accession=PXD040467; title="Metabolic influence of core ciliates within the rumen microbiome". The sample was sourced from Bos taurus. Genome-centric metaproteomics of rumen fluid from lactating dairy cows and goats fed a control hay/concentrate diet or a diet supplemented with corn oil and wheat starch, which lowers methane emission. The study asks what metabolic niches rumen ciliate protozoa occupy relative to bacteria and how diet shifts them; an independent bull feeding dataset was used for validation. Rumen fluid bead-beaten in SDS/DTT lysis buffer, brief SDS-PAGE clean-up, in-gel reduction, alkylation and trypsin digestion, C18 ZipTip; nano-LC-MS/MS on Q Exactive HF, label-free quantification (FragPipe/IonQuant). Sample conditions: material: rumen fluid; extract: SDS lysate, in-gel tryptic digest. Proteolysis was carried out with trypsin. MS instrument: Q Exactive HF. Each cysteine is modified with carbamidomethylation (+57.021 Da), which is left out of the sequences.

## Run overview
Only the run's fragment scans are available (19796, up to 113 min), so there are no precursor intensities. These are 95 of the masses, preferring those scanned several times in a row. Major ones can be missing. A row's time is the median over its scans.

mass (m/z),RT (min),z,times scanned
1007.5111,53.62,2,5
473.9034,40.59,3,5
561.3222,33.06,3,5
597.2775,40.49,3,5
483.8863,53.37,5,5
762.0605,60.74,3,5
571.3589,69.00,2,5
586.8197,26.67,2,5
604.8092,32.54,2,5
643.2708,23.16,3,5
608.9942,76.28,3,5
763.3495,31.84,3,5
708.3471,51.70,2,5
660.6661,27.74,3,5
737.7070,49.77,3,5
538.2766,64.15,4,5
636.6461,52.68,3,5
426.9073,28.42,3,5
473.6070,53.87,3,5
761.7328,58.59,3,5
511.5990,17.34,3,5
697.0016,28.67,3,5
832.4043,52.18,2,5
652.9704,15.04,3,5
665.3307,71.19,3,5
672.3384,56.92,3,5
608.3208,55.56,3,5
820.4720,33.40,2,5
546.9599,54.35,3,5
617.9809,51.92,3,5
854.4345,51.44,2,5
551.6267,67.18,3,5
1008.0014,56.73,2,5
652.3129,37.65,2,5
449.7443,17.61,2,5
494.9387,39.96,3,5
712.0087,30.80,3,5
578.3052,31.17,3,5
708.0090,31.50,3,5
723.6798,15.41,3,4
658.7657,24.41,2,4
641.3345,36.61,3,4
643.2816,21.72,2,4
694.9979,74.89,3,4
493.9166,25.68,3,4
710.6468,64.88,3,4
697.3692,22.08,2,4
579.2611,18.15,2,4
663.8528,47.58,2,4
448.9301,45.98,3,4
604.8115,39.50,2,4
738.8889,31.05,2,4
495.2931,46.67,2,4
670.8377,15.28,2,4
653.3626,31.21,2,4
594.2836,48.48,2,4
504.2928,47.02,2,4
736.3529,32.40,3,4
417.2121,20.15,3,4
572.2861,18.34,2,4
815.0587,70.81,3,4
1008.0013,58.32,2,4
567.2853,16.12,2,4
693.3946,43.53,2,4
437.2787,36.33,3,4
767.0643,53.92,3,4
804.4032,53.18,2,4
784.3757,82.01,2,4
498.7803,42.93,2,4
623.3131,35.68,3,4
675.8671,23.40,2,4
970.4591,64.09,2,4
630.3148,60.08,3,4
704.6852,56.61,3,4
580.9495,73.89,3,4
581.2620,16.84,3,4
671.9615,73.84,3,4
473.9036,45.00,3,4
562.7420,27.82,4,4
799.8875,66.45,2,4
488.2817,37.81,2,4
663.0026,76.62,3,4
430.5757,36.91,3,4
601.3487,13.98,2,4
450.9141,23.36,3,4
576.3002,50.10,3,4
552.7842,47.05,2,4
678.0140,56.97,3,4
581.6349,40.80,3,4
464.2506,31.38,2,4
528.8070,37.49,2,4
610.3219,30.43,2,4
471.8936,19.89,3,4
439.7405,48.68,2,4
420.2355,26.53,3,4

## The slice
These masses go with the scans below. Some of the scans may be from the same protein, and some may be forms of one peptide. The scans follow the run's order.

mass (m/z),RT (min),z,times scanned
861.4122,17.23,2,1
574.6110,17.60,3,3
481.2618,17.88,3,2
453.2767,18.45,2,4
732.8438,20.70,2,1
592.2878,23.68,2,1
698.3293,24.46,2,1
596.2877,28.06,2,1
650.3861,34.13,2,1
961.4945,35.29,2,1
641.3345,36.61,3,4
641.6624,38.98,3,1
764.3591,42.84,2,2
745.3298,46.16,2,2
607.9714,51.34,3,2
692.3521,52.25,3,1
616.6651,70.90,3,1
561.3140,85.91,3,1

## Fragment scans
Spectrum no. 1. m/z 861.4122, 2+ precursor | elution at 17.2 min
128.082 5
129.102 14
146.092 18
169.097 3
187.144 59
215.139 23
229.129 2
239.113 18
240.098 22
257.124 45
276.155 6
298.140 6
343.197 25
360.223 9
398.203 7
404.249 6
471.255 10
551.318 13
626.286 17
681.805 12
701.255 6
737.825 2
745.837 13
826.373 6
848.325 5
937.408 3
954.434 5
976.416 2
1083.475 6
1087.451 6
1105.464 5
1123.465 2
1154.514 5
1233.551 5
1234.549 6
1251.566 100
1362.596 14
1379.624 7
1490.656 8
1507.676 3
Possible peptides: {"TIQQPAEQCDFKEK": "almost certain"}
Fragment assignments: y10 (1251.57), a2 (187.14), internal QQ (257.12), b3 (343.20), b2 (215.14), y10++ (626.29), y1-H2O (129.10), y11-NH3 (1362.60), y4 (551.32), y12-NH3++ (745.84), y11-NH3++ (681.81), b4 (471.26), y12-NH3 (1490.66), y11 (1379.62), y6 (826.37), y8 (1083.48), internal PAE (298.14), y2 (276.16), internal PAEQCD (701.26), y3 (404.25), y10-NH3 (1234.55), y7 (954.43), y9 (1154.51), y10-H2O (1233.55), y7-NH3 (937.41), y12 (1507.68), internal PA (169.10), internal QQ-CO (229.13)

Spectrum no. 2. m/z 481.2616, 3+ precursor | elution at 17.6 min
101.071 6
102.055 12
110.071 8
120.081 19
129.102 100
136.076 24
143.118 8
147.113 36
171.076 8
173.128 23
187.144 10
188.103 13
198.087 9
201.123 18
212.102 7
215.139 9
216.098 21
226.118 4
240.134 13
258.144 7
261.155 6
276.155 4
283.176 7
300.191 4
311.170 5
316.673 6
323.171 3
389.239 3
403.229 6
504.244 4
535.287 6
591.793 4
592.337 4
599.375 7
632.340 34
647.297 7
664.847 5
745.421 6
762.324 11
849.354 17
Possible peptides: no reliable match

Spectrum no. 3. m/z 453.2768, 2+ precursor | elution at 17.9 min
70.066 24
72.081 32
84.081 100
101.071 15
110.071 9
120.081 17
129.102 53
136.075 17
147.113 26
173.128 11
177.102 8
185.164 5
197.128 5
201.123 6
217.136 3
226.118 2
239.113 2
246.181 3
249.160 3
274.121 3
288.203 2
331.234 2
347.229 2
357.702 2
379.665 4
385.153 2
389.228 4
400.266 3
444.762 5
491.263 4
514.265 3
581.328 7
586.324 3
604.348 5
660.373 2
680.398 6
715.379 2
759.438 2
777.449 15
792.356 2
Possible peptides: {"KPVSFTVK": "almost certain"}
Fragment assignments: imm. K-NH3 (84.08), y1-H2O (129.10), imm. V (72.08), y1 (147.11), imm. P (70.07), imm. F (120.08), y7 (777.45), y5 (581.33), y6 (680.40), parent-NH3++ (444.76), y7++ (389.23), y2 (246.18), b6 (660.37), y3 (347.23), b7 (759.44)

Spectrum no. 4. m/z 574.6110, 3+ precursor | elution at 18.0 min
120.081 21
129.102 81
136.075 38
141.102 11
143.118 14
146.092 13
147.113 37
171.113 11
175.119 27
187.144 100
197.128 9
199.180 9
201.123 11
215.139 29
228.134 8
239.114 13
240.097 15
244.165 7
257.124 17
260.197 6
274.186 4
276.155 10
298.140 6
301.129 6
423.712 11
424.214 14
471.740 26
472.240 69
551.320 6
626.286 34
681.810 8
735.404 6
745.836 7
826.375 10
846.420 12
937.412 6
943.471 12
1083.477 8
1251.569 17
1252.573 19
The same neutral mass as scan 1, at another charge. The peaks in common include scan 1's b2, y2, y4, y6, y8, y10 and y10++.
Possible peptides: {"TIQQPAEQCDFKEK": "almost certain"}
Fragment assignments: a2 (187.14), y1-H2O (129.10), y1 (147.11), y10++ (626.29), b2 (215.14), imm. F (120.08), y10 isotope (1252.57), y10 (1251.57), y2 (276.16), y6 (826.38), b2-H2O (197.13), y8 (1083.48), y12-NH3++ (745.84), y4 (551.32), internal PAE (298.14), y7-NH3 (937.41)

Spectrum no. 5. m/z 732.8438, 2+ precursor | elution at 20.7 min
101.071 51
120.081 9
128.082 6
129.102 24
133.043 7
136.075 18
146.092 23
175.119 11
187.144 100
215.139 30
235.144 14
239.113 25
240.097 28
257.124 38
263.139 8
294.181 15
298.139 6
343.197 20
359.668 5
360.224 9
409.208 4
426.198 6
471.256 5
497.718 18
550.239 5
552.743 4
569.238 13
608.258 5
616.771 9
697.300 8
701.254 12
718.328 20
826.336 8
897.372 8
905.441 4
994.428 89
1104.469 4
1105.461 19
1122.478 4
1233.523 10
Compared with scan 1, this peptide measures about 257.14 Da lighter. Shared peaks include that scan's b2, b3 and b4. Moved by the same mass: scan 1's y4 to 294.18 (y2 here), y6 to 569.24 (y4 here), y7 to 697.30 (y5 here), y8 to 826.34 (y6 here), y9 to 897.37 (y7 here).
Possible peptides: {"TIQQPAEQCDFK": "almost certain"}
Fragment assignments: a2 (187.14), y8 (994.43), imm. Q (101.07), internal QQ (257.12), b2 (215.14), y1-H2O (129.10), b3 (343.20), y9-NH3 (1105.46), y8++ (497.72), y2 (294.18), y4 (569.24), internal PAEQCD (701.25), y10-NH3 (1233.52), imm. F (120.08), y10-H2O++ (616.77), y5 (697.30), y6 (826.34), y7 (897.37), imm. C(cam) (133.04), internal QPAE (426.20), internal PAE (298.14), b4 (471.26), y9-H2O (1104.47), y9 (1122.48), y9-H2O++ (552.74), y3 (409.21)

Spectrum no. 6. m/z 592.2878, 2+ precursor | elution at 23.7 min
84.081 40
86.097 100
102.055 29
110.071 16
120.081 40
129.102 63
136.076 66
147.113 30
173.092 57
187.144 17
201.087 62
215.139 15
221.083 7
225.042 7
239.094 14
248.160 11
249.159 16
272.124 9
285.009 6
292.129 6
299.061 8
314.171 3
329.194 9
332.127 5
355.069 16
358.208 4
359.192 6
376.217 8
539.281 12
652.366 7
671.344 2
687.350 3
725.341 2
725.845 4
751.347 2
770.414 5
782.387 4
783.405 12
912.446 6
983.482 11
Possible peptides: {"AEAEMLYQTK": "almost certain"}
Fragment assignments: imm. L/I (86.10), imm. Y (136.08), y1-H2O (129.10), b2 (201.09), a2 (173.09), imm. K-NH3 (84.08), y1 (147.11), imm. E (102.06), y4 (539.28), y6 (783.41), y2 (248.16), y8 (983.48), b3 (272.12), y3 (376.22), y5 (652.37), internal YQ (292.13), y3-NH3 (359.19), y7 (912.45), internal AEM (332.13), y3-H2O (358.21)

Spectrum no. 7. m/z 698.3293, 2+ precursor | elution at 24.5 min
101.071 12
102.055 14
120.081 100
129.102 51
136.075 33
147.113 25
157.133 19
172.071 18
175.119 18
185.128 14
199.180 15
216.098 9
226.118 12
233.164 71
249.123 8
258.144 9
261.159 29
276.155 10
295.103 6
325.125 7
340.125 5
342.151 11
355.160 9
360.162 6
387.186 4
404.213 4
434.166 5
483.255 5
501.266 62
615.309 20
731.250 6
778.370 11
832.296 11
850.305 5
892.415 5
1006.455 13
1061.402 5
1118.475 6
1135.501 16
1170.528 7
Possible peptides: {"LFENNYNPQEK": "almost certain"}
Fragment assignments: imm. F (120.08), a2 (233.16), y4 (501.27), y1-H2O (129.10), imm. Y (136.08), b2 (261.16), y1 (147.11), y5 (615.31), y9 (1135.50), imm. E (102.06), y8 (1006.46), imm. Q (101.07), internal PQ (226.12), y6 (778.37), y2 (276.16), internal PQE (355.16), y2-H2O (258.14), y9-NH3 (1118.48), y7 (892.42), y4-H2O (483.26), y3 (404.21), y3-NH3 (387.19)

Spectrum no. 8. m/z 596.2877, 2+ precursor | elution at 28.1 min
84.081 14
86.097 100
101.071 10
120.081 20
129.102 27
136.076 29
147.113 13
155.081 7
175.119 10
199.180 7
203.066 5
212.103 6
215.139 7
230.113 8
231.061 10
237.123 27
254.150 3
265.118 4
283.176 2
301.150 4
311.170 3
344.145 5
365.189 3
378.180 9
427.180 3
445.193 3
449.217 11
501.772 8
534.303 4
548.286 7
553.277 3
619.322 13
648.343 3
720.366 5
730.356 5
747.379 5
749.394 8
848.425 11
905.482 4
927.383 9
Possible peptides: {"DDITQAVACAK": "almost certain"}
Fragment assignments: imm. L/I (86.10), y1-H2O (129.10), imm. K-NH3 (84.08), y1 (147.11), y6 (619.32), y4 (449.22), y8 (848.43), imm. Q (101.07), b2 (231.06), y3 (378.18), internal TQ (230.11), y5 (548.29), internal IT (215.14), internal TQ-H2O (212.10), a2 (203.07), y7 (747.38), b3 (344.15), y7-NH3 (730.36), internal TQA (301.15), b4-H2O (427.18), b4 (445.19)

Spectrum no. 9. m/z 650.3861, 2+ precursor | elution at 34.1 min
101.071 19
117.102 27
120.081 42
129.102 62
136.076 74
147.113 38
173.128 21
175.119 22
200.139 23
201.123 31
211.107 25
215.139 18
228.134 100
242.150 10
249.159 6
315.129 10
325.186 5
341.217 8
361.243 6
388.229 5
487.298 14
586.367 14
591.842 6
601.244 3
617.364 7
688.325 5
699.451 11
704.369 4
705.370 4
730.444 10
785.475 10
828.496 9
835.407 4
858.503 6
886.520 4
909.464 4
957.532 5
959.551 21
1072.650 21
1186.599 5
Possible peptides: {"VQITQLQQTIK": "almost certain"}
Fragment assignments: b2 (228.13), y1-H2O (129.10), y1 (147.11), b2-NH3 (211.11), a2 (200.14), y8 (959.55), imm. Q (101.07), y6 (730.44), b3 (341.22), y5 (617.36), y3 (361.24), y7 (858.50), y10-H2O++ (591.84)

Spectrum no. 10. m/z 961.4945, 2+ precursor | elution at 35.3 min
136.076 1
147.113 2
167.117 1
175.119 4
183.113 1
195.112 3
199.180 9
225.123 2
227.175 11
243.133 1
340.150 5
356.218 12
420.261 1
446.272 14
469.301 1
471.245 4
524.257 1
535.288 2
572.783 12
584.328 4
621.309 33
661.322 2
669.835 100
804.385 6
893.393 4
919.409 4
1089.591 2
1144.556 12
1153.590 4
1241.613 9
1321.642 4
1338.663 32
Possible peptides: {"LLELDPPPKDNEDLGTR": "almost certain"}
Fragment assignments: y12++ (669.84), y11++ (621.31), y12 (1338.66), y4 (446.27), b3 (356.22), y10 (1144.56), y10++ (572.78), b2 (227.18), y11 (1241.61), a2 (199.18), y7 (804.39), y1 (175.12), y8 (919.41), b5 (584.33), y12-NH3 (1321.64), internal LELD (471.25), internal PP (195.11), y12-NH3++ (661.32), internal PPPKD (535.29), internal LE-H2O (225.12), internal LE (243.13), b4 (469.30), y9++ (524.26), internal PP-CO (167.12), internal PPPK (420.26)

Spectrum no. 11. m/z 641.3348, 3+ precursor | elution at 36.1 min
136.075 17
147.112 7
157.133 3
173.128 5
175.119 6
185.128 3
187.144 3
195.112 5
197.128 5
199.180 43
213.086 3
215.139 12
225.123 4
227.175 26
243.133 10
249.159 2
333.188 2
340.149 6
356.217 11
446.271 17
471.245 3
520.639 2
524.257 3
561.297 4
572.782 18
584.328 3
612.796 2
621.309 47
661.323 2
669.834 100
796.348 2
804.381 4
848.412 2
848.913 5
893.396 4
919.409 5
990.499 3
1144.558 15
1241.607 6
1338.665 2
Same neutral mass as scan 10, in a different charge state. The peaks in common include that scan's y8, y9++, y10, y10++, y11, y11++, y12 and y12++.
Possible peptides: {"LLELDPPPKDNEDLGTR": "almost certain"}
Fragment assignments: y12++ (669.83), y11++ (621.31), a2 (199.18), b2 (227.18), y10++ (572.78), y4 (446.27), y10 (1144.56), internal LE-CO (215.14), b3 (356.22), internal LE (243.13), y11 (1241.61), y1 (175.12), y8 (919.41), internal PP (195.11), y7 (804.38), internal LE-H2O (225.12), y5 (561.30), internal DP (213.09), internal LELD (471.25), b5 (584.33), y9++ (524.26), y15++ (848.41), y12-NH3++ (661.32), y12 (1338.67), y3 (333.19), y11-NH3++ (612.80)

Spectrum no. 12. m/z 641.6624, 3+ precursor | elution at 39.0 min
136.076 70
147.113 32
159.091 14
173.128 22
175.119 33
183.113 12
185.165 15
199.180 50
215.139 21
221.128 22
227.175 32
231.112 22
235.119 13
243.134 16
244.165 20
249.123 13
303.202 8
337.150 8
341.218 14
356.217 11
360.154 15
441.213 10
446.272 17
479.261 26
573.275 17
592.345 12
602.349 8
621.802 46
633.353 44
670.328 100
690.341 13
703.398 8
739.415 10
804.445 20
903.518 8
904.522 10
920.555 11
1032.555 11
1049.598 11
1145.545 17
Against scan 11, the neutral mass is about 0.98 Da heavier. The peaks in common include scan 11's b2, b3, y1 and y4. Moved by the same mass, divided by the ion's charge: scan 11's y10 to 1145.55, y10++ to 573.28, y11++ to 621.80, y12++ to 670.33.
Possible peptides: {"LLELDPPPKDN(+0.98)EDLGTR": "highly likely"}
Fragment assignments: y12++ (670.33), a2 (199.18), y11++ (621.80), y1 (175.12), b2 (227.18), y4 (446.27), y10 (1145.55), y10++ (573.28), y6 (690.34), b3 (356.22)

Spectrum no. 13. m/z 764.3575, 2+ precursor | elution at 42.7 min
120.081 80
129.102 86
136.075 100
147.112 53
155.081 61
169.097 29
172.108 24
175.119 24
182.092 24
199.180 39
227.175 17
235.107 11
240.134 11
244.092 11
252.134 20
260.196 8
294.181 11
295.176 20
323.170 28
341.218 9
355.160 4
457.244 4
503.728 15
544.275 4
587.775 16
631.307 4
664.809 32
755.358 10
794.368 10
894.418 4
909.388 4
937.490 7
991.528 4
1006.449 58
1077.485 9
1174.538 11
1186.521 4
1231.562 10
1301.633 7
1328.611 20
Possible peptides: {"QAPGPAPDYSSYFK": "almost certain"}
Fragment assignments: imm. Y (136.08), y1-H2O (129.10), imm. F (120.08), internal PG (155.08), y8 (1006.45), y1 (147.11), y12++ (664.81), internal AP (169.10), internal APGP (323.17), b2-H2O (182.09), a2 (172.11), y12 (1328.61), internal PGP (252.13), y10++ (587.78), y8++ (503.73), y10 (1174.54), y2 (294.18), y6 (794.37), y11 (1231.56), parent-H2O++ (755.36), y9 (1077.49), y5 (631.31), y4 (544.28), y3 (457.24), y7 (909.39)

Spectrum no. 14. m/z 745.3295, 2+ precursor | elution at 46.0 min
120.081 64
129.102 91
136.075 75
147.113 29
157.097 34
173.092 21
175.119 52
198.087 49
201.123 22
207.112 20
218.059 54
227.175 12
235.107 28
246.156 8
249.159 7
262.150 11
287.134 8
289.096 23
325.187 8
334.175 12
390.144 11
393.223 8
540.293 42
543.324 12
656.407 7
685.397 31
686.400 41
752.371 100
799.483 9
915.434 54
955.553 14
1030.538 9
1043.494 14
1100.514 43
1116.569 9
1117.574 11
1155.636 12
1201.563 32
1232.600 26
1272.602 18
Possible peptides: {"GCATGQYPDFFAR": "almost certain"}
Fragment assignments: y6 (752.37), imm. Y (136.08), imm. F (120.08), b2 (218.06), y7 (915.43), y1 (175.12), y9 (1100.51), y4 (540.29), y10 (1201.56), b3 (289.10), internal AT (173.09), y11 (1272.60), y8 (1043.49), b4 (390.14), internal TGQ (287.13), y2 (246.16), y3 (393.22)

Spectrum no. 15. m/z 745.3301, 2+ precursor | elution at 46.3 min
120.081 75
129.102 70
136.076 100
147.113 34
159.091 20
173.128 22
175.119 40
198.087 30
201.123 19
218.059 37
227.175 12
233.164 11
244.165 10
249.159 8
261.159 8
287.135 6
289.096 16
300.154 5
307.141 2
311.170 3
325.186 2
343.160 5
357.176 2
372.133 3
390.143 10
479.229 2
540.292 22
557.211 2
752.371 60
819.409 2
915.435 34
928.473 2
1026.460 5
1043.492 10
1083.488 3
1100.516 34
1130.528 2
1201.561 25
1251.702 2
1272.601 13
The same precursor as scan 14 and at about the same time. Shared peaks include scan 14's y1, y4, y6, y7, y8, y9, y10 and y11.
Possible peptides: {"GCATGQYPDFFAR": "almost certain"}
Fragment assignments: imm. Y (136.08), imm. F (120.08), y6 (752.37), y1 (175.12), b2 (218.06), y7 (915.44), y9 (1100.52), y10 (1201.56), y4 (540.29), b3 (289.10), y11 (1272.60), y8 (1043.49), b4 (390.14), internal TGQ (287.14), y8-NH3 (1026.46), b4-H2O (372.13), y9-NH3 (1083.49), b6-H2O (557.21)

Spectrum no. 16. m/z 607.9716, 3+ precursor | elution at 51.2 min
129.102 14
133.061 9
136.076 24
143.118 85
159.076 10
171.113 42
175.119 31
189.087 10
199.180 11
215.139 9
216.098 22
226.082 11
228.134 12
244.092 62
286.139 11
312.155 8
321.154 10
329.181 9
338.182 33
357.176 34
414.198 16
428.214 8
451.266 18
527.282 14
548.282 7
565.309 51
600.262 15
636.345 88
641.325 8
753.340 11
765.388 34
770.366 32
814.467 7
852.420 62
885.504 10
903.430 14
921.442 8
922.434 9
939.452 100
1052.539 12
Possible peptides: {"AVDQLNELSSEANLYR": "almost certain"}
Fragment assignments: y8 (939.45), y5 (636.35), a2 (143.12), internal DQ (244.09), y7 (852.42), y4 (565.31), b2 (171.11), internal DQL (357.18), y6 (765.39), y2 (338.18), b7 (770.37), y1 (175.12), imm. Y (136.08), internal DQ-CO (216.10), y3 (451.27), b4 (414.20), b5 (527.28), y9 (1052.54), internal LN (228.13), b3 (286.14), b7-NH3 (753.34), y2-NH3 (321.15), y8-NH3 (922.43), b6 (641.33), internal EANL (428.21), y8-H2O (921.44), y4-NH3 (548.28)

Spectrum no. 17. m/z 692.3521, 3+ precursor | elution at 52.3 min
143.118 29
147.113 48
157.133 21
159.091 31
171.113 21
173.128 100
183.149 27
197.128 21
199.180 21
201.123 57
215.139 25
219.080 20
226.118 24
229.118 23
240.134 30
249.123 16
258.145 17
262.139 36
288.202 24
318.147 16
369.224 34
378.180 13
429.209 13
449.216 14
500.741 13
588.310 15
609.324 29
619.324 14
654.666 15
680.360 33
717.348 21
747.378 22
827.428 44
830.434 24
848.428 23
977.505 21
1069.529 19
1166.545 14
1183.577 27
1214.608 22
Possible peptides: {"IPCSALLKDDITQAVACAK at M+1": "less likely"}
Fragment assignments: y2-NH3 (201.12), y1 (147.11), a2 (183.15), y8 (848.43), y7 (747.38), y4 (449.22), y6 (619.32), y3 (378.18)

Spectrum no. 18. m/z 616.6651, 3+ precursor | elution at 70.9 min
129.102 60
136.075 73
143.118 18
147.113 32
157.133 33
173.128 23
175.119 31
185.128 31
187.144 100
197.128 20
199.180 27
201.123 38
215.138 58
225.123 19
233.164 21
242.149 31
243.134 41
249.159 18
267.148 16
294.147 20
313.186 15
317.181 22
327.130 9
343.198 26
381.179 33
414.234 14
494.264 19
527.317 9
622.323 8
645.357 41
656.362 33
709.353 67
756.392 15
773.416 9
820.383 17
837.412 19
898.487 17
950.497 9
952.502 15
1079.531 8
Possible peptides: {"TLQALEIELQSQLSM(+15.99)K": "almost certain"}
Fragment assignments: a2 (187.14), y6 (709.35), y1-H2O (129.10), b2 (215.14), internal LE (243.13), y6-CH4SO (645.36), internal LS (201.12), y3 (381.18), b6 (656.36), internal AL-CO (157.13), y1 (147.11), internal LQ (242.15), internal AL (185.13), b3 (343.20), internal LS-CO (173.13), y3-CH4SO (317.18), b2-H2O (197.13), y2 (294.15), y7 (837.41), y4 (494.26), internal LE-H2O (225.12), y7-NH3 (820.38), b8 (898.49), internal LQA (313.19), b4 (414.23), b5 (527.32), y7-CH4SO (773.42), y8 (950.50), y9 (1079.53), y5 (622.32)

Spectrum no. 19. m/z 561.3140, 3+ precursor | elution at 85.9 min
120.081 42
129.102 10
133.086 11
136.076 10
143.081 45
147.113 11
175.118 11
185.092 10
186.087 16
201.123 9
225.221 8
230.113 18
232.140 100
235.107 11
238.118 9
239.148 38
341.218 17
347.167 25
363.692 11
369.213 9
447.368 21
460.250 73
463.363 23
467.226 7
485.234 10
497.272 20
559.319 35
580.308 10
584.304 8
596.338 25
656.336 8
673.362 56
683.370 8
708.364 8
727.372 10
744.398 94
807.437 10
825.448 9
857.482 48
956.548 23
Possible peptides: {"AASPSALQVLANVLDGR": "almost certain"}
Fragment assignments: y2 (232.14), y7 (744.40), y4 (460.25), y6 (673.36), y8 (857.48), b2 (143.08), y5 (559.32), y3 (347.17), internal PSALQV (596.34), y9 (956.55), internal PSALQ (497.27), b3 (230.11), internal LQV (341.22), internal AN (186.09), y1 (175.12), y7-NH3 (727.37), internal SP (185.09), b7-H2O (580.31), b9-H2O (807.44), b6 (485.23), b9 (825.45), internal PSAL (369.21), y6-NH3 (656.34), b8-H2O (708.36), b6-H2O (467.23)

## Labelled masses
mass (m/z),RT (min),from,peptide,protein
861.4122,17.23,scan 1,TIQQPAEQCDFKEK,CATHL4
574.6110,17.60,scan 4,TIQQPAEQCDFKEK,CATHL4
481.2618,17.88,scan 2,unlabelled,-
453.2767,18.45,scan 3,KPVSFTVK,CATHL4 (or a close relative)
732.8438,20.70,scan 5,TIQQPAEQCDFK,CATHL4
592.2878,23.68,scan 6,AEAEMLYQTK,KRT78 (or a close relative)
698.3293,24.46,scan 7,LFENNYNPQEK,PRTN3
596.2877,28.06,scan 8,DDITQAVACAK,"Lysozyme C, milk isozyme (Q6B411) (or a close relative)"
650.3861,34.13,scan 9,VQITQLQQTIK,KRT78 (or a close relative)
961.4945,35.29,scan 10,LLELDPPPKDNEDLGTR,CATHL4
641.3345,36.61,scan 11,LLELDPPPKDNEDLGTR,CATHL4
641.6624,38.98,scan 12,LLELDPPPKDN(+0.98)EDLGTR,CATHL4
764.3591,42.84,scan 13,QAPGPAPDYSSYFK,KRT17 (or a close relative)
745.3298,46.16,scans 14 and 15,GCATGQYPDFFAR,PRTN3
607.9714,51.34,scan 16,AVDQLNELSSEANLYR,CATHL4
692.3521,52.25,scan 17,IPCSALLKDDITQAVACAK at M+1 (only a guess),"Lysozyme C, milk isozyme (Q6B411), if the peptide is right"
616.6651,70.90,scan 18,TLQALEIELQSQLSM(+15.99)K,KRT17 (or a close relative)
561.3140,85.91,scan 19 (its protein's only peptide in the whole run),AASPSALQVLANVLDGR,RARRES1 (rests on one peptide)

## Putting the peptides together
- Scans 1, 3, 4, 5, 10, 11, 12 and 16: 5 peptides of Cathelicidin-4 (CATHL4, P33046). These scans cover residues 41-81 and 88-101 of its 144 residues. 1 of the peptides could also come from a close relative.
- Scans 6 and 9: 2 peptides of Keratin, type II cytoskeletal 78 (KRT78, A6QNX5). These scans cover residues 292-301 and 321-331 of its 528 residues.
- Scans 7, 14 and 15: 2 peptides of Proteinase 3 (PRTN3, G3MXK8). These scans cover residues 105-115 and 223-235 of its 256 residues.
- Scans 13 and 18: 2 peptides of Keratin, type I cytoskeletal 17 (KRT17, A1L595). These scans cover residues 131-144 and 314-329 of its 441 residues.